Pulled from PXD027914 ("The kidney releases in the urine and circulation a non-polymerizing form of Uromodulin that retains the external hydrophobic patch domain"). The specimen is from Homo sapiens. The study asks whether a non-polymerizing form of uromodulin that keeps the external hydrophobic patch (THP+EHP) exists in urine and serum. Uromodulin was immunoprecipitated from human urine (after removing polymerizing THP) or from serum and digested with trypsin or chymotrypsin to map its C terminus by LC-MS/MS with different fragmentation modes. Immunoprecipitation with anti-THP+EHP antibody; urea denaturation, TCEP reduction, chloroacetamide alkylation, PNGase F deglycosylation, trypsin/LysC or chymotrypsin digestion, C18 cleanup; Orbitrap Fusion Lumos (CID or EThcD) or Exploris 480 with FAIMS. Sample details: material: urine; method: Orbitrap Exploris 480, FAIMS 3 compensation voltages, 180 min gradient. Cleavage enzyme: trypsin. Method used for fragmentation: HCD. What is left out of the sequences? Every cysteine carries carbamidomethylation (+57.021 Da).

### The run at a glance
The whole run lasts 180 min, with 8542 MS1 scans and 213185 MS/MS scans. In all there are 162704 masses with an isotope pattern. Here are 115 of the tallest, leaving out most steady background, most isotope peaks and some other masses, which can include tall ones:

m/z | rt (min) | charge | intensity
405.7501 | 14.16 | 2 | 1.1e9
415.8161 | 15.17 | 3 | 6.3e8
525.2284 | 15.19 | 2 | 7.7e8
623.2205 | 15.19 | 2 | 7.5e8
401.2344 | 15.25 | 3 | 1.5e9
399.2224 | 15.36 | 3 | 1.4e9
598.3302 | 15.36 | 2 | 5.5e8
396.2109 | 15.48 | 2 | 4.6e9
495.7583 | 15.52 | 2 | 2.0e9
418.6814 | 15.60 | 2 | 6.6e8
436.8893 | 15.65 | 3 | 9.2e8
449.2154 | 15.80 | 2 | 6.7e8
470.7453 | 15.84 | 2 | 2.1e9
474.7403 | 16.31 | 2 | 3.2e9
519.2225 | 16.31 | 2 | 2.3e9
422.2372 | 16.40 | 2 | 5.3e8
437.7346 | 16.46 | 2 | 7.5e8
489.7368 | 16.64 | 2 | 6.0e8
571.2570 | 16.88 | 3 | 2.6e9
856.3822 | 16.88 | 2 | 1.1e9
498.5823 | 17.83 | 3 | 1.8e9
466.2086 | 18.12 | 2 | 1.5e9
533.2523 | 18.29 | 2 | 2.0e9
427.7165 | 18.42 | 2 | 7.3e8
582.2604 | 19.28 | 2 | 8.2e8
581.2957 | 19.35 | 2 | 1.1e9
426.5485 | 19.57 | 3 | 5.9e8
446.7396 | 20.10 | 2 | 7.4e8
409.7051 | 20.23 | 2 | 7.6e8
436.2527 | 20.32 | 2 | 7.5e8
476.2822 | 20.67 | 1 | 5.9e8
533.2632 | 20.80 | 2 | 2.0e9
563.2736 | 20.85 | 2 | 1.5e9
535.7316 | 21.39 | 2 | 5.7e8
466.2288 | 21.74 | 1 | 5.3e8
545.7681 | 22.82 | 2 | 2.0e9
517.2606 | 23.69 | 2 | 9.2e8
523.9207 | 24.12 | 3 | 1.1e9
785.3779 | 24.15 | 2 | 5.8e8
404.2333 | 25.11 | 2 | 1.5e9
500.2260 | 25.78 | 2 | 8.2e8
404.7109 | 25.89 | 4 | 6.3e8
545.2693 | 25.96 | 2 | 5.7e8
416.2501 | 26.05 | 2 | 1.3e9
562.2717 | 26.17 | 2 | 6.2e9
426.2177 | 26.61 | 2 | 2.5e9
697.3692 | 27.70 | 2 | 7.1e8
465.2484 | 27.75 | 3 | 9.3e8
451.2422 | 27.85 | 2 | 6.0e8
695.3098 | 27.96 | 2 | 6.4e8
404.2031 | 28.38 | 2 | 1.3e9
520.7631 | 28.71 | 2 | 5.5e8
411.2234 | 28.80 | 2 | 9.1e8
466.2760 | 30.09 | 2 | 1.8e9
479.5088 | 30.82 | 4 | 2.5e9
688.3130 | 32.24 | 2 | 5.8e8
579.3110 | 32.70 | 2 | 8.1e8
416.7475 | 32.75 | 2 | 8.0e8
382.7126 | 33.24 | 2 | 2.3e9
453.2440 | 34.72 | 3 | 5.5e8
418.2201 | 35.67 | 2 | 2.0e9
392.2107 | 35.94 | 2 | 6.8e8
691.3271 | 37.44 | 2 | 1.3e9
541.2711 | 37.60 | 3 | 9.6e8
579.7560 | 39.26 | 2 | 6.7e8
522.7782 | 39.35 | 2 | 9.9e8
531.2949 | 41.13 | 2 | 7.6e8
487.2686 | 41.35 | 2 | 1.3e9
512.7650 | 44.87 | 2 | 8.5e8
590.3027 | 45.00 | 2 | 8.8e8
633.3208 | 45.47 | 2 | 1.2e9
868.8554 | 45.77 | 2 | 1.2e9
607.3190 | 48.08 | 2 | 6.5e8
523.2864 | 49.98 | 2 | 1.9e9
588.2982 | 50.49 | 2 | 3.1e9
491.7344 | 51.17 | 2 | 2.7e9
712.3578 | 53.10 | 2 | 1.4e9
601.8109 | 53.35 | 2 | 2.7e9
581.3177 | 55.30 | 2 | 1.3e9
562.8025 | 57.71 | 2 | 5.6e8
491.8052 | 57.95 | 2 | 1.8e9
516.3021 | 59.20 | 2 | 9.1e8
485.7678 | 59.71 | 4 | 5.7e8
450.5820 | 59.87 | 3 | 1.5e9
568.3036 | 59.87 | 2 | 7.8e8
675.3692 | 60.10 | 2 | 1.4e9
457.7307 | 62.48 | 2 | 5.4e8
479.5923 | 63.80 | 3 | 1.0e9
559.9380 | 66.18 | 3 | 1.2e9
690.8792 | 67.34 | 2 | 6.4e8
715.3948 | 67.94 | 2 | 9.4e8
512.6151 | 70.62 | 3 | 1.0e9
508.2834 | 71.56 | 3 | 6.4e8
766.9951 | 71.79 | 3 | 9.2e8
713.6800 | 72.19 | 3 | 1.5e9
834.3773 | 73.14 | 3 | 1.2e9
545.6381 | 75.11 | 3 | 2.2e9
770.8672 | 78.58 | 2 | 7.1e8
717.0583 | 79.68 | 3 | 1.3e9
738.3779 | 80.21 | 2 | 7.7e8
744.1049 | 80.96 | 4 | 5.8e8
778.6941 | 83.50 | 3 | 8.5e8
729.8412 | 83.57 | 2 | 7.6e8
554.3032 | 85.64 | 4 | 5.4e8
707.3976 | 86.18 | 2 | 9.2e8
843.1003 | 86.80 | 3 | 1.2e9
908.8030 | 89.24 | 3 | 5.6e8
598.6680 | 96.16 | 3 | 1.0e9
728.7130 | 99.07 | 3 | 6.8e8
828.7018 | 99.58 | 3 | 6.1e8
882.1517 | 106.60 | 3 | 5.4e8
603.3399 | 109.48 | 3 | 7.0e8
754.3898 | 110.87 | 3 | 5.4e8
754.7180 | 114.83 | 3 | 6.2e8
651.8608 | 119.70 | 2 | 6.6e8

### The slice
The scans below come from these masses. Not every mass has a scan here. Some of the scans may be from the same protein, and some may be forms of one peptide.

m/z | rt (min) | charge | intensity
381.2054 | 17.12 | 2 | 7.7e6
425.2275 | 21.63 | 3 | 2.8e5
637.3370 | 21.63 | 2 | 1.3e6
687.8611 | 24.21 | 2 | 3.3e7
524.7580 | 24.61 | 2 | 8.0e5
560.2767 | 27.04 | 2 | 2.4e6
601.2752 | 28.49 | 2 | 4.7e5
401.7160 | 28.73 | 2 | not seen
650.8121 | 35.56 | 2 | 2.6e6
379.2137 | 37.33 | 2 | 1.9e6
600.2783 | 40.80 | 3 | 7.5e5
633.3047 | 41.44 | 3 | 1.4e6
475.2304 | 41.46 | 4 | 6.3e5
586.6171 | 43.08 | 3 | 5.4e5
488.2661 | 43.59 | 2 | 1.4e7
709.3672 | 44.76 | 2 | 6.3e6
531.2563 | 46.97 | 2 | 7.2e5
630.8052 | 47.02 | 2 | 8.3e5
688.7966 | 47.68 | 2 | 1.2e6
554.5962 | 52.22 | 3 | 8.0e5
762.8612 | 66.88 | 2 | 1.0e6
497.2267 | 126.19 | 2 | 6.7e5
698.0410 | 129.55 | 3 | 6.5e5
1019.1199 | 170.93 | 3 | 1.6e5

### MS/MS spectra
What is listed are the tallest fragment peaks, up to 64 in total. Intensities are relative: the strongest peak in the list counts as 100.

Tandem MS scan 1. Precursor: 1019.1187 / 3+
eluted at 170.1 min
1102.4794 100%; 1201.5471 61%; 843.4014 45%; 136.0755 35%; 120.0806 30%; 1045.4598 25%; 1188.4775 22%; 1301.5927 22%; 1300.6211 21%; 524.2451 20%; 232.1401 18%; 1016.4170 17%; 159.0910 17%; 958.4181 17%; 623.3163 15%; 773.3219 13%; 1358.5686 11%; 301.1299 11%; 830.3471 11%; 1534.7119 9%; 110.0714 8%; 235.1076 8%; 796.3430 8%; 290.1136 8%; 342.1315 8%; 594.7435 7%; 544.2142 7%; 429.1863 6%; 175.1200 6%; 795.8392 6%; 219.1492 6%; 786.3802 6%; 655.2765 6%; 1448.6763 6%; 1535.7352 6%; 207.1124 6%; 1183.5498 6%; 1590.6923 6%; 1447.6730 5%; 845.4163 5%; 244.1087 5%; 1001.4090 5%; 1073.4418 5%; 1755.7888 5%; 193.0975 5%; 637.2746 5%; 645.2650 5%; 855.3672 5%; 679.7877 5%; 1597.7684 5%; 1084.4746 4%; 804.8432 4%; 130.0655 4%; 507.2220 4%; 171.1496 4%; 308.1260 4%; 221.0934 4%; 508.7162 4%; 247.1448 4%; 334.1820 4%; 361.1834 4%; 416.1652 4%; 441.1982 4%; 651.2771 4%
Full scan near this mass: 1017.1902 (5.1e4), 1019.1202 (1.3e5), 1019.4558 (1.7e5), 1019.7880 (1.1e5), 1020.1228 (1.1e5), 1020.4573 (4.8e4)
Best hit: YHQDTQGWGDIGYSFVVGSDGYVYEGR (very high, 99%)
Annotated peaks:
110.07,imm(H)
120.08,imm(F)
136.08,imm(Y)
159.09,imm(W)
175.12,y(1)
193.10,int(GY-CO)
207.11,int(SF-CO)
219.15,int(FV-CO)
221.09,int(GY)
232.14,y(2)
235.11,int(SF)
244.11,int(GW)
247.14,int(FV)
290.11,int(GYS-H2O)
301.13,b(2)
308.13,int(GYS)
361.18,y(3)
429.19,b(3)
507.22,y(4)-NH3
508.72,b(8)++
524.25,y(4)
544.21,b(4)
594.74,b(10)++
623.32,y(5)
645.27,b(5)
651.28,b(11)++
679.79,b(12)++
773.32,b(6)
786.38,y(6)
795.84,b(14)-H2O++
796.34,b(14)-H2O++ 13C
804.84,b(14)++
830.35,b(7)
843.40,y(7)
958.42,y(8)
1016.42,b(8)
1045.46,y(9)
1073.44,b(9)
1084.47,y(10)-H2O
1102.48,y(10)
1183.55,y(11)-H2O
1188.48,b(10)
1201.55,y(11)
1300.62,y(12)
1358.57,b(12)
1447.67,y(13)
1448.68,y(13) 13C
1534.71,y(14)

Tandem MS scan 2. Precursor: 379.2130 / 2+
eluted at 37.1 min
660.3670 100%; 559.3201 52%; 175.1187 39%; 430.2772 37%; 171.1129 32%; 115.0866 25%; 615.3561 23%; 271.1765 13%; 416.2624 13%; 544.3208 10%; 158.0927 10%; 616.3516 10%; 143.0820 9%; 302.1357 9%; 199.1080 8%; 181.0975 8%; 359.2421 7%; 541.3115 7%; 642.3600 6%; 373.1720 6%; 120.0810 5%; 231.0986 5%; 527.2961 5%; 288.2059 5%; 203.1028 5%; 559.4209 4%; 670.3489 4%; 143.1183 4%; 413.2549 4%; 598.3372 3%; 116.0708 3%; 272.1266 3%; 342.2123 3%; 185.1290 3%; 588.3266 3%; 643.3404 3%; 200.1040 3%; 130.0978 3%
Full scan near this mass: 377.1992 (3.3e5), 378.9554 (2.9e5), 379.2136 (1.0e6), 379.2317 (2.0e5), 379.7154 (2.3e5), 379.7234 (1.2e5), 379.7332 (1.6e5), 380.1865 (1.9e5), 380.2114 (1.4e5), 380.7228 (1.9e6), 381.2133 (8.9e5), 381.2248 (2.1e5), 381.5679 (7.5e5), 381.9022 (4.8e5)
Best hit: PTEAALR (very high, 99%)
Annotated peaks:
115.09,int(AA-CO)
143.08,int(AA)
158.09,y(1)-NH3
171.11,a(2)
175.12,y(1)
181.10,b(2)-H2O
185.13,int(AL)
199.11,b(2)
203.10,int(TE-CO)
231.10,int(TE)
271.18,y(2)-NH3
272.13,int(EAA)
288.21,y(2)
302.14,int(TEA)
342.21,y(3)-NH3
359.24,y(3)
373.17,int(TEAA)
413.25,y(4)-NH3
430.28,y(4)
541.31,y(5)-H2O
559.32,y(5)
642.36,y(6)-H2O
643.34,y(6)-NH3
660.37,y(6)

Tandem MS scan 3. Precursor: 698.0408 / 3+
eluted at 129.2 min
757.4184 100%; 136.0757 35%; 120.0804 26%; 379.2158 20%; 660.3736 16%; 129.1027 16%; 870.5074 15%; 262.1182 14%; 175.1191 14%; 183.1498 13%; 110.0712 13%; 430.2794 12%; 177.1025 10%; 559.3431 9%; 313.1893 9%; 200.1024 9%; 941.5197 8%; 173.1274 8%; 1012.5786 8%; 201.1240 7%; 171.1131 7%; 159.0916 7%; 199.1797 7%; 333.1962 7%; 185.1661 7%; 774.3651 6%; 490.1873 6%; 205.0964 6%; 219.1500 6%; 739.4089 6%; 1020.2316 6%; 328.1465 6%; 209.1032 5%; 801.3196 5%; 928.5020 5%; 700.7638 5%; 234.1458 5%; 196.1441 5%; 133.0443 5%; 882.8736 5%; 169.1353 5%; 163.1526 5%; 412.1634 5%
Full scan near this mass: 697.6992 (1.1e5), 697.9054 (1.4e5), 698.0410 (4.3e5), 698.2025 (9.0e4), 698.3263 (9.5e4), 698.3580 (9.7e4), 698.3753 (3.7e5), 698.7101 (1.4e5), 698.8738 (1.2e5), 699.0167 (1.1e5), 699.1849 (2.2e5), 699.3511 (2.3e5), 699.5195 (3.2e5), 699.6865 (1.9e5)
Against scan 2, the neutral mass is about 1334.69 Da heavier. The peaks in common include that scan's y(1), y(4) and y(6).
Best hit: GFGVAIVGN[+0.9840]YTAALPTEAALR (high, 90%)
Annotated peaks:
120.08,imm(F)
136.08,imm(Y)
171.11,int(VA)
175.12,y(1)
177.10,a(2)
205.10,b(2)
262.12,b(3)
379.22,y(7)++
430.28,y(4)
660.37,y(6)
739.41,y(7)-H2O
757.42,y(7)
870.51,y(8)
1012.58,y(10)

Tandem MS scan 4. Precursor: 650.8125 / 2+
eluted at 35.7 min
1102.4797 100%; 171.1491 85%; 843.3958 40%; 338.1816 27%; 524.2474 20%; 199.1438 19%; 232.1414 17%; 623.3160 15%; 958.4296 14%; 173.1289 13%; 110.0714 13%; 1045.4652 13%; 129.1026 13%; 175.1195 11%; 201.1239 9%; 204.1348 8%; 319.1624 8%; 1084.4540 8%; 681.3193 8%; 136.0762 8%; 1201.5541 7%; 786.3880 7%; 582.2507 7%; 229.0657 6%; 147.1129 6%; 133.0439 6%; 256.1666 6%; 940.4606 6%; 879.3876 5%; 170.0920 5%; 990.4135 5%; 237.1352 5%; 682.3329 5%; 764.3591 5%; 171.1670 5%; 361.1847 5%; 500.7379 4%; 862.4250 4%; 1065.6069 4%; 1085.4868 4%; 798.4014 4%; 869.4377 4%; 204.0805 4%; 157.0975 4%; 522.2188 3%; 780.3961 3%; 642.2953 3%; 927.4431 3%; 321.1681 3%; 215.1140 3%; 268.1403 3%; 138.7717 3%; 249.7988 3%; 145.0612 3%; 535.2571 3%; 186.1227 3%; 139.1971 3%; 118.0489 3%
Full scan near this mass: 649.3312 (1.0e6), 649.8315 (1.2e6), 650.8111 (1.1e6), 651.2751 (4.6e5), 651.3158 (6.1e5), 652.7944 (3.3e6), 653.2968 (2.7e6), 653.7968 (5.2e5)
Compared with scan 1, this peptide measures about 1754.72 Da lighter. The peaks in common include scan 1's y(4), y(5), y(6), y(7), y(8), y(9), y(10) and y(11).
Best hit: VVGSDGYVYEGR (very high, 99%)
Annotated peaks:
129.10,int(VG-CO)
136.08,imm(Y)
145.06,int(GS)
157.10,int(VG)
171.15,a(2)
175.12,y(1)
199.14,b(2)
215.11,y(2)-NH3
232.14,y(2)
256.17,b(3)
361.18,y(3)
524.25,y(4)
623.32,y(5)
642.30,prec-NH3++
786.39,y(6)
843.40,y(7)
958.43,y(8)
1045.47,y(9)
1102.48,y(10)
1201.55,y(11)

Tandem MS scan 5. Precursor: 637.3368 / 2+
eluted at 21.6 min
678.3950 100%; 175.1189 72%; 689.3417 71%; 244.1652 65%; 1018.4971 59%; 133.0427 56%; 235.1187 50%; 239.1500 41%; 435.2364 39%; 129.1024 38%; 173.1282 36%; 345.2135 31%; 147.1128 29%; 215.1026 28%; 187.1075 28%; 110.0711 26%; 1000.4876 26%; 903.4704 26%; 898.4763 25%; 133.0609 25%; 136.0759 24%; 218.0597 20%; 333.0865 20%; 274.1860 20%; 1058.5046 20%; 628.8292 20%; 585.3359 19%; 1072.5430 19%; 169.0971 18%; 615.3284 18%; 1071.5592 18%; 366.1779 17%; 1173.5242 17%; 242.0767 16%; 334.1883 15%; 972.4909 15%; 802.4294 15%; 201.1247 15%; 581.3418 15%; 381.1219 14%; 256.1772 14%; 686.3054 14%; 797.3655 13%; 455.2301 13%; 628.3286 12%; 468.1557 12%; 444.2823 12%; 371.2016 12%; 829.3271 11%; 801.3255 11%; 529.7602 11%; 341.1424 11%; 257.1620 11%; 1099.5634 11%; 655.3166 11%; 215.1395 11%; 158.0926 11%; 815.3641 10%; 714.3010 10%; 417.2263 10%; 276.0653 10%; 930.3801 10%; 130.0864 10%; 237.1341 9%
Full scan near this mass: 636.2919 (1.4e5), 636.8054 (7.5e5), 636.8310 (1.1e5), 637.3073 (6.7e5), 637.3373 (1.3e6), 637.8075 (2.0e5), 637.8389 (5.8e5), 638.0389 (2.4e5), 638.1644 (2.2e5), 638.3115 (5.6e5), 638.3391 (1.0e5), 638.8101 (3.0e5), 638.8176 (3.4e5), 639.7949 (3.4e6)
Best hit: VRDTLPSCAVR (very high, 99%)
Annotated peaks:
133.04,imm(C(cam))
158.09,y(1)-NH3
175.12,y(1)
239.15,b(2)-NH3
256.18,b(2)
257.16,y(2)-NH3
274.19,y(2)
371.20,b(3)
455.23,b(4)-NH3
585.34,b(5)
628.33,prec-H2O++
628.83,prec-NH3++
689.34,y(6)
802.43,y(7)
903.47,y(8)
972.49,a(9)
1000.49,b(9)
1018.50,y(9)
1071.56,a(10)
1099.56,b(10)

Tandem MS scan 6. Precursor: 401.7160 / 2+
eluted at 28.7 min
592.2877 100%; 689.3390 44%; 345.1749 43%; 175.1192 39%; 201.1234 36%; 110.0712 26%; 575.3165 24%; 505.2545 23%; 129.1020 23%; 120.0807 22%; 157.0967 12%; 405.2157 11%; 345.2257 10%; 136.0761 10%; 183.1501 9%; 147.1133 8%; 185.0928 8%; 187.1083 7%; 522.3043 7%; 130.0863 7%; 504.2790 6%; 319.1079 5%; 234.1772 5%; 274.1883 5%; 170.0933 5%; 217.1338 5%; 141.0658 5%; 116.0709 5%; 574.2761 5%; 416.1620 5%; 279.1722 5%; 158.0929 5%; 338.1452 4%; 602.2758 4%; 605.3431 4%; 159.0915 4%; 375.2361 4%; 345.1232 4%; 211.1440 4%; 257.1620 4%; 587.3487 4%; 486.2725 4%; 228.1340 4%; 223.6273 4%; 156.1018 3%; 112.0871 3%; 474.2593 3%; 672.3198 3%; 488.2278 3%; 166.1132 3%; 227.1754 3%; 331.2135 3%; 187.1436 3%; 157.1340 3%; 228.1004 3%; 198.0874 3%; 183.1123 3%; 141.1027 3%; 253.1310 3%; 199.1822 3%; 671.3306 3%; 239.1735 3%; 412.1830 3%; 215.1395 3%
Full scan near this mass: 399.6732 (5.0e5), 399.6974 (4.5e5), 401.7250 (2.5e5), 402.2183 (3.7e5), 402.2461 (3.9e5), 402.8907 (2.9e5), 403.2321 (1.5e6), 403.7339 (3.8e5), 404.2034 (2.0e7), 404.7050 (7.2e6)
Against scan 5, the neutral mass is about 471.24 Da lighter. The peaks in common include scan 5's y(1), y(2) and y(6).
Best hit: LPSCAVR (very high, 99%)
Annotated peaks:
112.09,imm(R-NH3)
157.10,int(PS-CO)
158.09,y(1)-NH3
175.12,y(1)
183.15,a(2)
185.09,int(PS)
211.14,b(2)
253.13,y(4)++
257.16,y(2)-NH3
274.19,y(2)
319.11,int(SCA)
345.12,int(PSC)
345.17,y(6)++
345.23,y(3)
416.16,int(PSCA)
488.23,y(4)-NH3
505.25,y(4)
574.28,y(5)-H2O
592.29,y(5)
671.33,y(6)-H2O
672.32,y(6)-NH3
689.34,y(6)

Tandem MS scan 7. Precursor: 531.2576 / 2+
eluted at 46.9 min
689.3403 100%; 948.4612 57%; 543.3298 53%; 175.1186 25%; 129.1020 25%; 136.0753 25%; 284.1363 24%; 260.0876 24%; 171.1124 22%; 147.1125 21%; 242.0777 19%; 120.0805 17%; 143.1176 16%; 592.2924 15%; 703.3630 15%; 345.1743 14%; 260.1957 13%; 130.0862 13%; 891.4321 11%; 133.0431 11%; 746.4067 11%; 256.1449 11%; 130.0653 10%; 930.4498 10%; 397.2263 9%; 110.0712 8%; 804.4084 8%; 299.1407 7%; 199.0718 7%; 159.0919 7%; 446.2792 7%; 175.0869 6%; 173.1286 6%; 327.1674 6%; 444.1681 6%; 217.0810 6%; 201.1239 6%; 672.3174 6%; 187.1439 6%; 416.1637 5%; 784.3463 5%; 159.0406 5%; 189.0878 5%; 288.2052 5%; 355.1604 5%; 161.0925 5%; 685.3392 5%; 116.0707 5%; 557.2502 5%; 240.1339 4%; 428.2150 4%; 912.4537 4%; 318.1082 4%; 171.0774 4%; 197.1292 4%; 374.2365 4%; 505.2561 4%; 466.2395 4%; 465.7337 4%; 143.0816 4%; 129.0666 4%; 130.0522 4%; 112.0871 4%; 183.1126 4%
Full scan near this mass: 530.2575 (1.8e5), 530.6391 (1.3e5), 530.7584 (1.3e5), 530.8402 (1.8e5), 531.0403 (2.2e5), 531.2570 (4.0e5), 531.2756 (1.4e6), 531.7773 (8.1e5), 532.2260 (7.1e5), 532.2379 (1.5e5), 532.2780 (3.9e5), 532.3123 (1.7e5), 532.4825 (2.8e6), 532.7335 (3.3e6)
Against scan 5, the neutral mass is about 212.16 Da lighter. Recurring here: that scan's y(1) and y(6). Moved by the same mass: scan 5's b(3) to 159.04 (b(1) here).
Best hit: [+43.0058]-DTLPSCAVR (high, 85%)
Annotated peaks:
112.09,imm(R-NH3)
133.04,imm(C(cam))
159.04,b(1)
175.12,y(1)
242.08,b(2)-H2O
260.09,b(2)
345.17,y(6)++
355.16,b(3)-H2O
416.16,int(PSCA)
505.26,y(4)
557.25,b(5)
592.29,y(5)
672.32,y(6)-NH3
689.34,y(6)

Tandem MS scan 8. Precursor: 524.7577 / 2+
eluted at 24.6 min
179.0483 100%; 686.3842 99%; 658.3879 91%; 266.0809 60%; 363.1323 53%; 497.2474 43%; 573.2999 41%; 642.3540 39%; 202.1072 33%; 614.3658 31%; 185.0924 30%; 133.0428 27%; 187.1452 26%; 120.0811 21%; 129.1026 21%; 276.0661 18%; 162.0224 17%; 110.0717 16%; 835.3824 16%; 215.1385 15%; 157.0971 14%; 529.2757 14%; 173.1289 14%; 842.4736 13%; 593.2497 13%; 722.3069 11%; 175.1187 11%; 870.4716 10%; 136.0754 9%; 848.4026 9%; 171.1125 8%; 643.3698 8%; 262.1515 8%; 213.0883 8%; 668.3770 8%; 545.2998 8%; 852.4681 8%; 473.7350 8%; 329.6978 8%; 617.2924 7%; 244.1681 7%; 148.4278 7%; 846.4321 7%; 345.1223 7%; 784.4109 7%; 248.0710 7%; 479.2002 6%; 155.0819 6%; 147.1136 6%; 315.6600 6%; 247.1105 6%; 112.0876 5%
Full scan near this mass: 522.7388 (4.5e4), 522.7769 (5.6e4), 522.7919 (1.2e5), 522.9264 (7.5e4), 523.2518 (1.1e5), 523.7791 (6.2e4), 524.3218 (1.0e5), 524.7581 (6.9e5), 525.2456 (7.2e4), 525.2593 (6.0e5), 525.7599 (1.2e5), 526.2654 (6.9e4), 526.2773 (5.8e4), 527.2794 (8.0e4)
Best hit: TVRDTLPSC (very high, 99%)
Annotated peaks:
112.09,imm(R-NH3)
133.04,imm(C(cam))
173.13,a(2)
179.05,y(1)
248.07,y(2)-H2O
266.08,y(2)
345.12,y(3)-H2O
363.13,y(3)
573.30,b(5)
658.39,a(6)
668.38,b(6)-H2O
686.38,b(6)
842.47,a(8)
848.40,y(7)
852.47,b(8)-H2O
870.47,b(8)

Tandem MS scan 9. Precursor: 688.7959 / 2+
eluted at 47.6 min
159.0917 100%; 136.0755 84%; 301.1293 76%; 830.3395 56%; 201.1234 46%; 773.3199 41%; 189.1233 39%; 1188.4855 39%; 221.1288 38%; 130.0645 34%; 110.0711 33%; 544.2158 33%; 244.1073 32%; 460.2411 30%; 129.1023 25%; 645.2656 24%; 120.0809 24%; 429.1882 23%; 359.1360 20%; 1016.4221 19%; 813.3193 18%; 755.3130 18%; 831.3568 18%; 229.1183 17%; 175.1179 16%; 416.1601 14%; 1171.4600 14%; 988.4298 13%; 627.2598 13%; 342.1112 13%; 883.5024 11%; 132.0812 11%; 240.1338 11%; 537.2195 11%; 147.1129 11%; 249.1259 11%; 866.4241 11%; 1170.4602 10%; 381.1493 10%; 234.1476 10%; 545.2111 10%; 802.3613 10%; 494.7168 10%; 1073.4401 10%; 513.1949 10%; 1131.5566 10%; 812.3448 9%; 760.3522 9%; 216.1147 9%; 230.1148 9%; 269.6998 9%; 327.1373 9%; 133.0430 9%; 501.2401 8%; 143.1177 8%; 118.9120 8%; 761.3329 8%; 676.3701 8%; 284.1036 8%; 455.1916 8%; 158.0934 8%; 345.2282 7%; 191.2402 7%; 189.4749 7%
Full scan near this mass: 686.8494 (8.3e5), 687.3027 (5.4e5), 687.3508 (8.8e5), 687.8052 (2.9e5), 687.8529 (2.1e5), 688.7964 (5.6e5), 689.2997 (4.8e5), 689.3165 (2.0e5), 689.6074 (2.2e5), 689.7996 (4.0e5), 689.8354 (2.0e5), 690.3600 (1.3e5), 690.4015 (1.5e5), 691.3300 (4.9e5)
Compared with scan 1, the neutral mass is about 1678.76 Da lighter. The peaks in common include that scan's b(2), b(3), b(4), b(5), b(6), b(7), b(8) and b(9).
Best hit: YHQDTQGWGDIG (very high, 99%)
Annotated peaks:
110.07,imm(H)
136.08,imm(Y)
159.09,imm(W)
189.12,y(2)
201.12,int(DI-CO)
216.11,int(GW-CO)
229.12,int(DI)
230.11,int(TQ)
244.11,int(GW)
301.13,b(2)
359.14,int(WGD)
381.15,int(HQD)
429.19,b(3)
537.22,b(9)++
544.22,b(4)
627.26,b(5)-H2O
645.27,b(5)
755.31,b(6)-H2O
773.32,b(6)
813.32,b(7)-NH3
830.34,b(7)
988.43,a(8)
1016.42,b(8)
1073.44,b(9)
1170.46,b(10)-H2O
1171.46,b(10)-H2O 13C

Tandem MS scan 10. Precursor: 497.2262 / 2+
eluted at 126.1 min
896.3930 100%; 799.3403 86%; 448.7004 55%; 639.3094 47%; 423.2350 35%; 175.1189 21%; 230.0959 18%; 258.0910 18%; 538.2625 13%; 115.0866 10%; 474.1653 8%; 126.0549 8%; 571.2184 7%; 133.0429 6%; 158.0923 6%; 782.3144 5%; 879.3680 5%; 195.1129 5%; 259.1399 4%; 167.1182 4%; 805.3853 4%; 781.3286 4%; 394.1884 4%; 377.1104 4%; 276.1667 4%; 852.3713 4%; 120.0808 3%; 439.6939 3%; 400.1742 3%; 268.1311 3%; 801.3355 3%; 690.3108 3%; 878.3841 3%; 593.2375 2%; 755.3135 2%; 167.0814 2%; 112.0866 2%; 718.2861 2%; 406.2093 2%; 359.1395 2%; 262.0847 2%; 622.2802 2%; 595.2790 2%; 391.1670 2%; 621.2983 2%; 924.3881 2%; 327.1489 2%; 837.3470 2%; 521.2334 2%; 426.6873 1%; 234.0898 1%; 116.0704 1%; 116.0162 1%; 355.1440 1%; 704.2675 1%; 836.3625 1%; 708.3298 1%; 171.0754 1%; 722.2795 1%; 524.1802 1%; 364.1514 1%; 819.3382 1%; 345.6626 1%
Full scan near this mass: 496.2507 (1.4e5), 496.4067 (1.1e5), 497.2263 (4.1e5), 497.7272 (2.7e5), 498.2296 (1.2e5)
Best hit: PPCTDFTR (very high, 99%)
Annotated peaks:
112.09,imm(R-NH3)
120.08,imm(F)
133.04,imm(C(cam))
158.09,y(1)-NH3
167.12,a(2)
175.12,y(1)
195.11,b(2)
230.10,int(PC-CO)
234.09,int(CT-CO)
258.09,int(PC)
259.14,y(2)-NH3
262.08,int(CT)
276.17,y(2)
327.15,a(3)
355.14,b(3)
359.14,int(PCT)
364.15,int(TDF)
377.11,int(CTD)
391.17,y(6)-H2O++
400.17,y(6)++
406.21,y(3)-NH3
423.24,y(3)
439.69,y(7)-H2O++
448.70,y(7)++
474.17,int(PCTD)
521.23,y(4)-NH3
524.18,int(CTDF)
538.26,y(4)
571.22,b(5)
621.30,y(5)-H2O
622.28,y(5)-NH3
639.31,y(5)
718.29,b(6)
722.28,int(PCTDFT)
781.33,y(6)-H2O
782.31,y(6)-NH3
799.34,y(6)
819.34,b(7)
878.38,y(7)-H2O
879.37,y(7)-NH3
896.39,y(7)

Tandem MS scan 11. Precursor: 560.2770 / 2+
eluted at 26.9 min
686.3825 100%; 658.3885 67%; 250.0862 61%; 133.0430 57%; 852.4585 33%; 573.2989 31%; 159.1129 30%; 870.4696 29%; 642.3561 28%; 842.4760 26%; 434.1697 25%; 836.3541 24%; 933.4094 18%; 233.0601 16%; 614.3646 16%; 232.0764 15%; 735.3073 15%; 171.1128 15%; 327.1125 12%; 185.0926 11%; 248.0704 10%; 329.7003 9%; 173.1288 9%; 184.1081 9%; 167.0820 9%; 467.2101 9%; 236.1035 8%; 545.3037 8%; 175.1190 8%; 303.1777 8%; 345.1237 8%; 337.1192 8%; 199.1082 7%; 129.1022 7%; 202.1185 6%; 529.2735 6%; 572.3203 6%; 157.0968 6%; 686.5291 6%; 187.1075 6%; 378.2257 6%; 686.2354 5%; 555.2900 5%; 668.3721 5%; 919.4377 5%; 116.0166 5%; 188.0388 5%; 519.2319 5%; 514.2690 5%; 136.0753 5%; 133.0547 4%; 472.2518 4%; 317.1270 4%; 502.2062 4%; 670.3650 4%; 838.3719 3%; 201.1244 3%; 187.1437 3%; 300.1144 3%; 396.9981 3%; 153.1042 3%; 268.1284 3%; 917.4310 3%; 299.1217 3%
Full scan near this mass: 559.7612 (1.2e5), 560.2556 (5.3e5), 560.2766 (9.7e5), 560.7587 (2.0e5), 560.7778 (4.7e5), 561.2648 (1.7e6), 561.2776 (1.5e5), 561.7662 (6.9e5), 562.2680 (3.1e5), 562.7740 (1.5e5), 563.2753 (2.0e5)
Relative to scan 8, this peptide measures about 71.04 Da heavier. The peaks in common include that scan's b(5), b(6) and b(8). Shifted by that mass: that scan's y(1) to 250.09 (y(2) here), y(2) to 337.12 (y(3) here), y(3) to 434.17 (y(4) here), y(7) to 919.44 (y(8) here).
Best hit: TVRDTLPSCA (very high, 99%)
Annotated peaks:
133.04,imm(C(cam))
173.13,a(2)
201.12,b(2)
232.08,y(2)-H2O
250.09,y(2)
327.11,int(PSC-H2O)
337.12,y(3)
345.12,int(PSC)
434.17,y(4)
472.25,b(4)
545.30,a(5)
555.29,b(5)-H2O
573.30,b(5)
658.39,a(6)
668.37,b(6)-H2O
686.38,b(6)
842.48,a(8)
852.46,b(8)-H2O
870.47,b(8)
919.44,y(8)

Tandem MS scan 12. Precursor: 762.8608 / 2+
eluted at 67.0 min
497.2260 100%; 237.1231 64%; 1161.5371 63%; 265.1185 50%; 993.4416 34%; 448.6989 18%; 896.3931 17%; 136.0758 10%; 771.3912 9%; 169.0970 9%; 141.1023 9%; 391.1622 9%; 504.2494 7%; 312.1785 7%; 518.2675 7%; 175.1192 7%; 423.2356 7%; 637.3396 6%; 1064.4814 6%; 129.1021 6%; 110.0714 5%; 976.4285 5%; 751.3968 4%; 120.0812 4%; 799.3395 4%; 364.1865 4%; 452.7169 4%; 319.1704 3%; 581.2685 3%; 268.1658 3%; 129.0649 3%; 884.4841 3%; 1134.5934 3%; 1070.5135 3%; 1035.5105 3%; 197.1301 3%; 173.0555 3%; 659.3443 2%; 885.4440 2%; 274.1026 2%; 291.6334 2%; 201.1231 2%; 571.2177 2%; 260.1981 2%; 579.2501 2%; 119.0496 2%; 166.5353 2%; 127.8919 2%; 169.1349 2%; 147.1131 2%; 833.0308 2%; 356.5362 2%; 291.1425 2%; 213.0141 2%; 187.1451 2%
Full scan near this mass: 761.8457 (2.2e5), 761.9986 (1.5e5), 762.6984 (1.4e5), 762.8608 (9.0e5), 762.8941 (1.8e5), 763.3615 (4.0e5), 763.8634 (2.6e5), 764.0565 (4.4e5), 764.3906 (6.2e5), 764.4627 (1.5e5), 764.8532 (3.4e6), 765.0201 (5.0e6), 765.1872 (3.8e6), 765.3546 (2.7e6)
Compared with scan 10, this peptide measures about 531.27 Da heavier. Recurring here: that scan's y(1), y(3), y(6), y(7) and y(7)++.
Best hit: TYVPAPPCTDFTR (very high, 99%)
Annotated peaks:
120.08,imm(F)
136.08,imm(Y)
141.10,int(PA-CO)
169.10,int(PA)
169.13,int(VP-CO)
175.12,y(1)
197.13,int(VP)
237.12,a(2)
265.12,b(2)
268.17,int(VPA)
364.19,b(3)
423.24,y(3)
448.70,y(7)++
497.23,y(8)++
571.22,int(PPCTD)
581.27,y(10)++
799.34,y(6)
896.39,y(7)
976.43,y(8)-NH3
993.44,y(8)
1064.48,y(9)
1161.54,y(10)

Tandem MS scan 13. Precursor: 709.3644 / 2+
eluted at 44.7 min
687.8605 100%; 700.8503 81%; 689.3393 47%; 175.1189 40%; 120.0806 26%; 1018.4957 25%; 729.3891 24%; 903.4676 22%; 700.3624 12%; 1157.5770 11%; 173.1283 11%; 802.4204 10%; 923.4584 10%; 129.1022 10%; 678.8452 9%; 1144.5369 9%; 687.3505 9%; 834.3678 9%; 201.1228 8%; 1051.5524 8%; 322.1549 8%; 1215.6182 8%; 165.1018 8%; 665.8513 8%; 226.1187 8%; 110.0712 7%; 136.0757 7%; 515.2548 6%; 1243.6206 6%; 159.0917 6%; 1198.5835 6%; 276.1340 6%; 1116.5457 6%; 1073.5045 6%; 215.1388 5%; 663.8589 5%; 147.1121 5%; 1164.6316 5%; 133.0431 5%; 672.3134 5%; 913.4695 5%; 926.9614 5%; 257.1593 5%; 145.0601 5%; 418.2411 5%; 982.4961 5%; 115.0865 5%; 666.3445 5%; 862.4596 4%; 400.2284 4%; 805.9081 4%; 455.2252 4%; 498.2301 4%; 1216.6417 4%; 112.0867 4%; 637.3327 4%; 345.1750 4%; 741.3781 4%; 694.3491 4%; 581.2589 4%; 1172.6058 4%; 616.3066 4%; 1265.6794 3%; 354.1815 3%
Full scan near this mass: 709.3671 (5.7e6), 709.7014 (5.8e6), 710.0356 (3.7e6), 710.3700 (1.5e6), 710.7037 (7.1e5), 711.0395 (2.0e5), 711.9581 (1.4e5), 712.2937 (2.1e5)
Relative to scan 7, the neutral mass is about 356.21 Da heavier. The peaks in common include scan 7's y(1), y(6) and y(6)++. Moved by the same mass: that scan's b(1) to 515.25 (b(4) here), b(2) to 616.31 (b(5) here), b(5) to 913.47 (b(8) here).
Best hit: [+43.0058]-TVRDTLPSCAVR (high, 85%)
Annotated peaks:
112.09,imm(R-NH3)
133.04,imm(C(cam))
145.06,b(1)
175.12,y(1)
215.14,int(TL)
226.12,b(2)-H2O
257.16,y(2)-NH3
345.18,y(6)++
400.23,b(3)
498.23,b(4)-NH3
515.25,b(4)
616.31,b(5)
637.33,y(11)++
672.31,y(6)-NH3
689.34,y(6)
700.36,prec-H2O++
700.85,prec-NH3++
729.39,b(6)
802.42,y(7)
903.47,y(8)
913.47,b(8)
1018.50,y(9)
1073.50,b(9)
1116.55,a(10)
1144.54,b(10)
1157.58,y(10)-NH3
1215.62,a(11)
1243.62,b(11)

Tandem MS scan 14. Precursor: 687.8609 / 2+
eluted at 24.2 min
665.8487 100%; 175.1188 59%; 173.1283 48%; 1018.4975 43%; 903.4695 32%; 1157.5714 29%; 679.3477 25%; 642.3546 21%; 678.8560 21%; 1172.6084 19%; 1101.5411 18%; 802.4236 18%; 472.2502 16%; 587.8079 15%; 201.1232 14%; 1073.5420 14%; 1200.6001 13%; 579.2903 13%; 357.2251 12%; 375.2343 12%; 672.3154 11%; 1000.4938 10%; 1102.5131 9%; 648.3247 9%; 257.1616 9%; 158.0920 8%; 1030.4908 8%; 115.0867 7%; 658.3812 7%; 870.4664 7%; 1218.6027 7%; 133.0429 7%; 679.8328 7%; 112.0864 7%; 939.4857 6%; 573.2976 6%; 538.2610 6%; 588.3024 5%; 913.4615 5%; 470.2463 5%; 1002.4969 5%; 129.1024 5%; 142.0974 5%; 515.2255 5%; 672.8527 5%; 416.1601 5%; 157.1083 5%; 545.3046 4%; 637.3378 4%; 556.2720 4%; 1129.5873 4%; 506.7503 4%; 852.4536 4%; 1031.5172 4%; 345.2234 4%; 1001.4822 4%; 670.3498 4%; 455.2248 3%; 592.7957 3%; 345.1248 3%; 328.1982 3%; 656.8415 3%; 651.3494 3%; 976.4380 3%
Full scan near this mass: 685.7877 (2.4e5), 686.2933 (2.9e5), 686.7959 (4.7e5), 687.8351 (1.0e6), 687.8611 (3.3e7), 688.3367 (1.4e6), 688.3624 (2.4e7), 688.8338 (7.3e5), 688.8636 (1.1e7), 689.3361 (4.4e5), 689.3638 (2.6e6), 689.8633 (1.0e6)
Compared with scan 13, the neutral mass is about 43.01 Da lighter. Shared peaks include that scan's y(1), y(7), y(8), y(9) and y(11)++. Shifted by that mass: scan 13's b(3) to 357.23, b(4) to 472.25, b(5) to 573.30, b(8) to 870.47, b(9) to 1030.49.
Best hit: TVRDTLPSCAVR (very high, 99%)
Annotated peaks:
112.09,imm(R-NH3)
133.04,imm(C(cam))
157.11,y(1)-H2O
158.09,y(1)-NH3
173.13,a(2)
175.12,y(1)
201.12,b(2)
257.16,y(2)-NH3
328.20,y(3)-NH3
345.12,int(PSC)
345.22,y(3)
357.23,b(3)
416.16,int(PSCA)
455.22,b(4)-NH3
472.25,b(4)
506.75,b(9)-H2O++
515.23,int(PSCAV)
545.30,a(5)
556.27,b(5)-NH3
573.30,b(5)
579.29,y(10)-NH3++
587.81,y(10)++
637.34,y(11)++
672.32,y(6)-NH3
678.86,prec-H2O++
679.35,prec-NH3++
802.42,y(7)
852.45,b(8)-H2O
870.47,b(8)
903.47,y(8)
1000.49,y(9)-H2O
1002.50,a(9)
1018.50,y(9)
1030.49,b(9)
1073.54,a(10)
1101.54,b(10)
1157.57,y(10)-NH3
1172.61,a(11)
1200.60,b(11)

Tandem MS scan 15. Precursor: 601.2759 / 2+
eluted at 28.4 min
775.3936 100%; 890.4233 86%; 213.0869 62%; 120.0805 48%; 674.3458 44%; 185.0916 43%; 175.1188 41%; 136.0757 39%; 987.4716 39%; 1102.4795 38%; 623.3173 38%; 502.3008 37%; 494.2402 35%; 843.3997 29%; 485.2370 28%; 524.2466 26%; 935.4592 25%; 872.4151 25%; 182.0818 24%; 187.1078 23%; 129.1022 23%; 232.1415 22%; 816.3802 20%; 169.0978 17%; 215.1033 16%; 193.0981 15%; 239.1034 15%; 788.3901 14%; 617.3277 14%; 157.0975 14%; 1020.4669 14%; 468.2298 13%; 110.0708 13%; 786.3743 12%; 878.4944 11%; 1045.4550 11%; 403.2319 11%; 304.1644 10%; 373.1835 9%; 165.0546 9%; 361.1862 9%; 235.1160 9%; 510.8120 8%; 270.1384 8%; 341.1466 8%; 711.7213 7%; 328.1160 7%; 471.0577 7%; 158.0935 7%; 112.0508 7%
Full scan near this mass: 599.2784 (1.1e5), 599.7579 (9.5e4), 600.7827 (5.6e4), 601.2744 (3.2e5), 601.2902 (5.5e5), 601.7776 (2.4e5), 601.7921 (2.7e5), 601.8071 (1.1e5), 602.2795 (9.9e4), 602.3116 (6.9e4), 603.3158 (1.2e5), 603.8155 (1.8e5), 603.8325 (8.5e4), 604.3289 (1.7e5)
Relative to scan 4, this peptide measures about 99.07 Da lighter. Shared peaks include scan 4's y(2), y(3), y(4), y(5), y(6), y(7), y(9) and y(10). Shifted by that mass: that scan's b(3) to 157.10 (b(2) here).
Best hit: VGSDGYVYEGR (very high, 99%)
Annotated peaks:
129.10,a(2)
136.08,imm(Y)
157.10,b(2)
158.09,y(1)-NH3
175.12,y(1)
232.14,y(2)
341.15,b(4)-H2O
361.19,y(3)
524.25,y(4)
623.32,y(5)
786.37,y(6)
843.40,y(7)
1045.46,y(9)
1102.48,y(10)

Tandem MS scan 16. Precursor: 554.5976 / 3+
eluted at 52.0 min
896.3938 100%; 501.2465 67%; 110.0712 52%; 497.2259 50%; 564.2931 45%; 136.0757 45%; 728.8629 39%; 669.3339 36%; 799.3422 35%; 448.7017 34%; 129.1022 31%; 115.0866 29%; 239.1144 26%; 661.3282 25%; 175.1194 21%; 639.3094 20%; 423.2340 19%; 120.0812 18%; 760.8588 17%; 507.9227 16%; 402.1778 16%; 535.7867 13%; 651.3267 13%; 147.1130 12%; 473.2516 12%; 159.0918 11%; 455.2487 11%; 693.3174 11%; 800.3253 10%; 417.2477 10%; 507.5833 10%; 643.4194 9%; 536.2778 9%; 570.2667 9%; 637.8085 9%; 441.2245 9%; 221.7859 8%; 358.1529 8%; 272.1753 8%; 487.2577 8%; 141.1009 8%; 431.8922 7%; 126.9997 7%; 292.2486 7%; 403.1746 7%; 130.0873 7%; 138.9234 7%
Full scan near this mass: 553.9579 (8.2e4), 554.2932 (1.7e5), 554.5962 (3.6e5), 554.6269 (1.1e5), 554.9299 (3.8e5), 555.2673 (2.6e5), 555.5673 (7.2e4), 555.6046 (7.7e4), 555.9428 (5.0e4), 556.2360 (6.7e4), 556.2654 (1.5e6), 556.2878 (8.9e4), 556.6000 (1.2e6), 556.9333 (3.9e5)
Relative to scan 12, the neutral mass is about 137.06 Da heavier. The peaks in common include that scan's y(1), y(3), y(6), y(7), y(7)++ and y(8)++. Shifted by that mass: that scan's b(2) to 402.18 (b(3) here), b(3) to 501.25 (b(4) here).
Best hit: HTYVPAPPCTDFTR (very high, 99%)
Annotated peaks:
110.07,imm(H)
120.08,imm(F)
136.08,imm(Y)
175.12,y(1)
239.11,b(2)
402.18,b(3)
423.23,y(3)
448.70,y(7)++
473.25,a(4)
497.23,y(8)++
501.25,b(4)
639.31,y(5)
651.33,b(6)-H2O
669.33,b(6)
799.34,y(6)
896.39,y(7)

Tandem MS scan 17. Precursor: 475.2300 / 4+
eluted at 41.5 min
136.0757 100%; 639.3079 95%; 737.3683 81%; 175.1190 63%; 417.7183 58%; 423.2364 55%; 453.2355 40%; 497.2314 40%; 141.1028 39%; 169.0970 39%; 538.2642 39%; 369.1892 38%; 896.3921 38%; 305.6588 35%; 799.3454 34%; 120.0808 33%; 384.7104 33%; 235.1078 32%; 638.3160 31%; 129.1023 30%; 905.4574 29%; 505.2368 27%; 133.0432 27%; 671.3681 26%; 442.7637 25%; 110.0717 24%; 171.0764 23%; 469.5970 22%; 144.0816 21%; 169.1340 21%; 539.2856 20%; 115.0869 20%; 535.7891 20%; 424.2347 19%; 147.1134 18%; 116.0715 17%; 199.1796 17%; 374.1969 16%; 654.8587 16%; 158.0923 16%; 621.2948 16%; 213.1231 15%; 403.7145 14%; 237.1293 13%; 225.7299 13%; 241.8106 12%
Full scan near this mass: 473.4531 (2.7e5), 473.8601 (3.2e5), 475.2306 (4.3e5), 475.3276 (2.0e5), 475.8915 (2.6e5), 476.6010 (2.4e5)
Against scan 16, this peptide measures about 236.12 Da heavier. Shared peaks include that scan's y(1), y(3), y(5), y(6), y(7) and y(8)++. Shifted by that mass: that scan's b(4) to 737.37 (b(6) here), b(6) to 905.46 (b(8) here).
Best hit: VHHTYVPAPPCTDFTR (very high, 99%)
Annotated peaks:
110.07,imm(H)
120.08,imm(F)
133.04,imm(C(cam))
136.08,imm(Y)
141.10,int(PA-CO)
158.09,y(1)-NH3
169.10,int(PA)
175.12,y(1)
369.19,b(6)++
374.20,b(3)
417.72,b(7)++
423.24,y(3)
453.24,b(8)++
497.23,y(8)++
538.26,y(4)
621.29,y(5)-H2O
638.32,b(5)
639.31,y(5)
737.37,b(6)
799.35,y(6)
896.39,y(7)
905.46,b(8)

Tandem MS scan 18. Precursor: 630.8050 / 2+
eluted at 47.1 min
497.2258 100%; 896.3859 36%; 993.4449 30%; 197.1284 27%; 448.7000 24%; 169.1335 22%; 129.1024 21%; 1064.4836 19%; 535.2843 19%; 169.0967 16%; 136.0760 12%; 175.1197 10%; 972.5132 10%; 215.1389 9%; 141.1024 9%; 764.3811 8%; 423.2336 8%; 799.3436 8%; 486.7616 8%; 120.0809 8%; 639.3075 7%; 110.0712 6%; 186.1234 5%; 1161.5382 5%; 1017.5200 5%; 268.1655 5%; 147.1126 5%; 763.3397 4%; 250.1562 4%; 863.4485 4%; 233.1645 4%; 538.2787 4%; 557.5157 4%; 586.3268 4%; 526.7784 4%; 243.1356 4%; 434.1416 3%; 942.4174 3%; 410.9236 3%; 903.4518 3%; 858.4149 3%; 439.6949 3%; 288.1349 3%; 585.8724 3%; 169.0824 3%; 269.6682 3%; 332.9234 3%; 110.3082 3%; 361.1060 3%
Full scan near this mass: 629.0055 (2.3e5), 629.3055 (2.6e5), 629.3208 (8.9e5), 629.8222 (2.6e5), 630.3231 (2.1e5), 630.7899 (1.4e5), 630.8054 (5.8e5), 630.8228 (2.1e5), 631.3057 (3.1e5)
Compared with scan 12, the neutral mass is about 264.11 Da lighter. Recurring here: scan 12's y(3), y(6), y(7), y(7)++, y(8), y(8)++, y(9) and y(10).
Best hit: VPAPPCTDFTR (very high, 99%)
Annotated peaks:
120.08,imm(F)
141.10,int(PA-CO)
169.10,int(PA)
169.13,a(2)
175.12,y(1)
197.13,b(2)
250.16,b(3)-H2O
268.17,b(3)
423.23,y(3)
439.69,y(7)-H2O++
448.70,y(7)++
497.23,y(8)++
639.31,y(5)
799.34,y(6)
896.39,y(7)
993.44,y(8)
1064.48,y(9)
1161.54,y(10)

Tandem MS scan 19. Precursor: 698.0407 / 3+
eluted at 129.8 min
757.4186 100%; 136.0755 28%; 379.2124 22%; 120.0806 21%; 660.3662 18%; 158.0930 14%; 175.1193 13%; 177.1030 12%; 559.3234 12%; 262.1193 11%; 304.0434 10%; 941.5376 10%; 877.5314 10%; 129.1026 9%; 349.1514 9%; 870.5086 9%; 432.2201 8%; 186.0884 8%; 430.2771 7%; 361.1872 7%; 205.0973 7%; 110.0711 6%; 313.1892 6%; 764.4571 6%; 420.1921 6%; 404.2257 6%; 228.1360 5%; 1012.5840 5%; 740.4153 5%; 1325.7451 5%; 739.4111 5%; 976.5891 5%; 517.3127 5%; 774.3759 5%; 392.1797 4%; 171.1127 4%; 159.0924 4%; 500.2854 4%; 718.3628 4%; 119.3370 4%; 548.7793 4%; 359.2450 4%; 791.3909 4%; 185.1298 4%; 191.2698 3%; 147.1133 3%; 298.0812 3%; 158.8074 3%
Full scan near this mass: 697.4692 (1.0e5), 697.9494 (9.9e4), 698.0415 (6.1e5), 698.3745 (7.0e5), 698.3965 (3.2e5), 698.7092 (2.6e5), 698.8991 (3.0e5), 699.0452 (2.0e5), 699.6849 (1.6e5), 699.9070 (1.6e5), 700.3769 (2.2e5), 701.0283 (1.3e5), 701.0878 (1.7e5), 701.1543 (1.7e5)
Same precursor as scan 3. The peaks in common include that scan's b(3), y(1), y(4), y(6), y(7), y(7)++, y(8) and y(10).
Best hit: GFGVAIVGN[+0.9840]YTAALPTEAALR (high, 90%)
Annotated peaks:
120.08,imm(F)
136.08,imm(Y)
158.09,y(1)-NH3
171.11,int(VA)
175.12,y(1)
177.10,a(2)
185.13,int(AI)
205.10,b(2)
228.14,int(GVA)
262.12,b(3)
359.25,y(3)
361.19,b(4)
379.21,y(7)++
430.28,y(4)
432.22,b(5)
559.32,y(5)
660.37,y(6)
739.41,y(7)-H2O
757.42,y(7)
870.51,y(8)
941.54,y(9)
1012.58,y(10)

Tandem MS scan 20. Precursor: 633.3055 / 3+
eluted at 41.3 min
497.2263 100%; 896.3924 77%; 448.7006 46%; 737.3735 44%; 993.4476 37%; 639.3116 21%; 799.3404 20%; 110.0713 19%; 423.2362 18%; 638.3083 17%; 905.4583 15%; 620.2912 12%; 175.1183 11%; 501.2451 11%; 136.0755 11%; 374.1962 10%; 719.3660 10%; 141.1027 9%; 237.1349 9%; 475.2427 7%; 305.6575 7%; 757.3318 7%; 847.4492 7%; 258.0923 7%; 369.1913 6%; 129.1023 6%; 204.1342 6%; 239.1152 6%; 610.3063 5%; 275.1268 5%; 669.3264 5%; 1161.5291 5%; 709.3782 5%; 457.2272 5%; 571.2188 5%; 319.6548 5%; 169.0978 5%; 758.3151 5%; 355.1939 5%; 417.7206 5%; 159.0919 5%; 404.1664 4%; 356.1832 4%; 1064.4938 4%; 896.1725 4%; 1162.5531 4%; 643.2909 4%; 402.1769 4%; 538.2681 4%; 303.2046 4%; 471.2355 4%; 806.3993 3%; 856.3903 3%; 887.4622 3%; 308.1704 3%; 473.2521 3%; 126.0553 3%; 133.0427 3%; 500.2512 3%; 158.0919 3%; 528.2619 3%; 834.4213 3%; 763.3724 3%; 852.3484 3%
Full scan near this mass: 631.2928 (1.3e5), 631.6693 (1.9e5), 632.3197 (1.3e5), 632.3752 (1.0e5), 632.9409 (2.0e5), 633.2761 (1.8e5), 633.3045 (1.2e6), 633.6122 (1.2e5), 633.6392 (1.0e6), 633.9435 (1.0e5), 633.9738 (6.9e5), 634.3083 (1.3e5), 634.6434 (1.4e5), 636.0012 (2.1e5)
The same neutral mass as scan 17, in a different charge state and at about the same time. Recurring here: that scan's b(8), y(1), y(3), y(4), y(5), y(6), y(7) and y(8)++.
Best hit: VHHTYVPAPPCTDFTR (very high, 99%)
Annotated peaks:
110.07,imm(H)
133.04,imm(C(cam))
136.08,imm(Y)
141.10,int(PA-CO)
158.09,y(1)-NH3
169.10,int(PA)
175.12,y(1)
237.13,b(2)
239.12,int(HT)
258.09,int(PC)
275.13,int(HH)
319.65,b(5)++
356.18,b(3)-H2O
369.19,b(6)++
374.20,b(3)
402.18,int(HTY)
417.72,b(7)++
423.24,y(3)
448.70,y(7)++
457.23,b(4)-H2O
475.24,b(4)
497.23,y(8)++
501.25,int(HTYV)
538.27,y(4)
571.22,int(PPCTD)
610.31,a(5)
620.29,b(5)-H2O
638.31,b(5)
639.31,y(5)
709.38,a(6)
719.37,b(6)-H2O
737.37,b(6)
799.34,y(6)
834.42,b(7)
887.46,b(8)-H2O
896.39,y(7)
905.46,b(8)
993.45,y(8)
1064.49,y(9)
1161.53,y(10)

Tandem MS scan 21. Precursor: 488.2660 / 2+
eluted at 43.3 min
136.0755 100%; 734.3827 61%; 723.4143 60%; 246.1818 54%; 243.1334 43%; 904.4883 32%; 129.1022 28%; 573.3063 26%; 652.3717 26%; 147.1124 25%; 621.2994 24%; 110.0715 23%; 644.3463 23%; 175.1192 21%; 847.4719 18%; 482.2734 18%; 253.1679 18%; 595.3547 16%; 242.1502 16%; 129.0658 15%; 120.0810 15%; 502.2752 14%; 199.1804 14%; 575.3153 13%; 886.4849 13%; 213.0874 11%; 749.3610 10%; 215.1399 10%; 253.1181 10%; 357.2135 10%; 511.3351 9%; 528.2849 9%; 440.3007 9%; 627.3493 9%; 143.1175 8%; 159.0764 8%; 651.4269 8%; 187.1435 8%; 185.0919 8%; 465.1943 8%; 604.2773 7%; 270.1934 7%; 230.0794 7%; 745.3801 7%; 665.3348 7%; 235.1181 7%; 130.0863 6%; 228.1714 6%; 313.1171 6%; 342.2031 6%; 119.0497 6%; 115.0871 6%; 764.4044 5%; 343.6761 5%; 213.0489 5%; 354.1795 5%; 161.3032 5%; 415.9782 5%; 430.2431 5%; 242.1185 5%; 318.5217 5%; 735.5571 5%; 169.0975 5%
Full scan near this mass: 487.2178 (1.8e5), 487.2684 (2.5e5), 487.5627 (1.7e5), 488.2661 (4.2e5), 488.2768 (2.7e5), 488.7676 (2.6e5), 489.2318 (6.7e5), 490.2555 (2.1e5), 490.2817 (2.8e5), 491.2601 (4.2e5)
Best hit: AGLLRPDYA (very high, 99%)
Annotated peaks:
129.07,b(2)
136.08,imm(Y)
242.15,b(3)
253.12,y(2)
440.30,int(GLLR)
465.19,y(4)
482.27,int(LRPD)
511.34,b(5)
604.28,y(5)-NH3
621.30,y(5)
723.41,b(7)
734.38,y(6)
847.47,y(7)
886.48,b(8)
904.49,y(8)

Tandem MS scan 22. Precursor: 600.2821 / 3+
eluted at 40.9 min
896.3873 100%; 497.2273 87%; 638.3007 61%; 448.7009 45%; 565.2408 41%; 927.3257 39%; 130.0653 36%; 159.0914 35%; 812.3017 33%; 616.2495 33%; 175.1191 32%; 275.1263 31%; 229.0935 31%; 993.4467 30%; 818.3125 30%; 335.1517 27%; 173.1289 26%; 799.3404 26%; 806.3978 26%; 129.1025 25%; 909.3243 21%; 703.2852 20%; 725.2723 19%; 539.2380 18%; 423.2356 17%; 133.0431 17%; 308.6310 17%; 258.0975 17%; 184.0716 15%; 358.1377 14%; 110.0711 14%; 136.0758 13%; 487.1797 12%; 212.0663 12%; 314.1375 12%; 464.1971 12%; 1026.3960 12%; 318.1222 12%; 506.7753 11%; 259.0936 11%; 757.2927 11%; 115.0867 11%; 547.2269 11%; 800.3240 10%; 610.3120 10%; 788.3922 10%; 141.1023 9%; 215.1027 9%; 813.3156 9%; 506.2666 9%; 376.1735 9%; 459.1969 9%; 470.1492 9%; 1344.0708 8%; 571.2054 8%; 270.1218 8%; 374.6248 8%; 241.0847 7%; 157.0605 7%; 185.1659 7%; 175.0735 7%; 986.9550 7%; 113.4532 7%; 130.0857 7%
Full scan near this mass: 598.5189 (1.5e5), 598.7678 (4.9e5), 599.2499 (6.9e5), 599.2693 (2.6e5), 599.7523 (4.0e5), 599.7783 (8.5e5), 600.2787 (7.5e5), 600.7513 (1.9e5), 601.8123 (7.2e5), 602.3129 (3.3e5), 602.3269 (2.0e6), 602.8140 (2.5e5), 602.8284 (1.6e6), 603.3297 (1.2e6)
Relative to scan 17, the neutral mass is about 99.07 Da lighter. Shared peaks include scan 17's y(1), y(3), y(6), y(7) and y(8)++. Moved by the same mass: that scan's b(3) to 275.13 (b(2) here), b(5) to 539.24 (b(4) here), b(6) to 638.30 (b(5) here), b(8) to 806.40 (b(7) here).
Best hit: HHTYVPAPPCTDFTR (very high, 99%)
Annotated peaks:
110.07,imm(H)
133.04,imm(C(cam))
136.08,imm(Y)
175.12,y(1)
270.12,b(4)++
275.13,b(2)
376.17,b(3)
423.24,y(3)
448.70,y(7)++
497.23,y(8)++
539.24,b(4)
610.31,a(5)
638.30,b(5)
788.39,b(7)-H2O
799.34,y(6)
806.40,b(7)
896.39,y(7)
993.45,y(8)

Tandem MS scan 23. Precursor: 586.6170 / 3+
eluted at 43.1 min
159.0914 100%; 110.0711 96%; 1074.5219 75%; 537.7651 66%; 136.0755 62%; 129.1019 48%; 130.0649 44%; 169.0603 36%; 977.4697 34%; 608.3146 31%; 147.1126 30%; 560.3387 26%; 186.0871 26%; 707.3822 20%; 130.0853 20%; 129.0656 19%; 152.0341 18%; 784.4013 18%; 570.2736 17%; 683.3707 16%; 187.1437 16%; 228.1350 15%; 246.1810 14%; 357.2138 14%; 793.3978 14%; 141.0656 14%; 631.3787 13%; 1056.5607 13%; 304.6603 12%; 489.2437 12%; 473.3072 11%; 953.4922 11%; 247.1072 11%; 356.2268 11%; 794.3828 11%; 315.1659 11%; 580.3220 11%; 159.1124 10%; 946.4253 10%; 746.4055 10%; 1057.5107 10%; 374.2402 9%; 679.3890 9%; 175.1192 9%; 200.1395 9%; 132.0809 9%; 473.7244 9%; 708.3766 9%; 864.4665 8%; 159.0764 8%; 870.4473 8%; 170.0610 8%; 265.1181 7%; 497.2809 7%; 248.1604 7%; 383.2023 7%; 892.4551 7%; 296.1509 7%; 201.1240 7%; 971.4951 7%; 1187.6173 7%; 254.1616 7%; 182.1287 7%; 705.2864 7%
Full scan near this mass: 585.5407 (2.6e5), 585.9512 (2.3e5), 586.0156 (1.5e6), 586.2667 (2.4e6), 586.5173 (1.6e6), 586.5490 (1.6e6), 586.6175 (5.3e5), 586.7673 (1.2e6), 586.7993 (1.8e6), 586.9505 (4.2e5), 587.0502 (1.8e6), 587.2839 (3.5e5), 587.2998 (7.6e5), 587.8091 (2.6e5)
Best hit: unidentified

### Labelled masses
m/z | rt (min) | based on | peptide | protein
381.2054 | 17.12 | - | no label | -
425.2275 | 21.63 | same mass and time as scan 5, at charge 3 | VRDTLPSCAVR | PGLYRP2
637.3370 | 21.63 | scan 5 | VRDTLPSCAVR | PGLYRP2
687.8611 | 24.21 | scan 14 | TVRDTLPSCAVR | PGLYRP2
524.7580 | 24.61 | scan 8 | TVRDTLPSC | PGLYRP2
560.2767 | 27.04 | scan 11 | TVRDTLPSCA | PGLYRP2
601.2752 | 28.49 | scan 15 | VGSDGYVYEGR | PGLYRP2
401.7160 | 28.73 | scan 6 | LPSCAVR | PGLYRP2
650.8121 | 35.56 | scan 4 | VVGSDGYVYEGR | PGLYRP2
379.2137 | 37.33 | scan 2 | PTEAALR | PGLYRP2
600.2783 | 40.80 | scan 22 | HHTYVPAPPCTDFTR | PGLYRP2
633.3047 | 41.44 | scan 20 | VHHTYVPAPPCTDFTR | PGLYRP2
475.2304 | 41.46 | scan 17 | VHHTYVPAPPCTDFTR | PGLYRP2
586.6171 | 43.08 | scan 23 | no label | -
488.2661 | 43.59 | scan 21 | AGLLRPDYA | PGLYRP2
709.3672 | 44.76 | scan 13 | [+43.0058]-TVRDTLPSCAVR | PGLYRP2
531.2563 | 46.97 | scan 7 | [+43.0058]-DTLPSCAVR | PGLYRP2
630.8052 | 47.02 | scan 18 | VPAPPCTDFTR | PGLYRP2
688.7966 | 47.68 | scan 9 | YHQDTQGWGDIG | PGLYRP2
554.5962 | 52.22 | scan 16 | HTYVPAPPCTDFTR | PGLYRP2
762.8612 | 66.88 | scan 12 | TYVPAPPCTDFTR | PGLYRP2
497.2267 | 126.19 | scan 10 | PPCTDFTR | PGLYRP2
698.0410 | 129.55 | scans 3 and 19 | GFGVAIVGN[+0.9840]YTAALPTEAALR | PGLYRP2
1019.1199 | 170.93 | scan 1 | YHQDTQGWGDIGYSFVVGSDGYVYEGR | PGLYRP2

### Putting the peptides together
- Scans 1, 2, 3, 4, 5, 6, 7, 8, 9, 10, 11, 12, 13, 14, 15, 16, 17, 18, 19, 20, 21 and 22: 19 peptides of N-acetylmuramoyl-L-alanine amidase (PGLYRP2, Q96PD5). These scans cover residues 409-424, 435-461 and 477-518 of its 576 residues.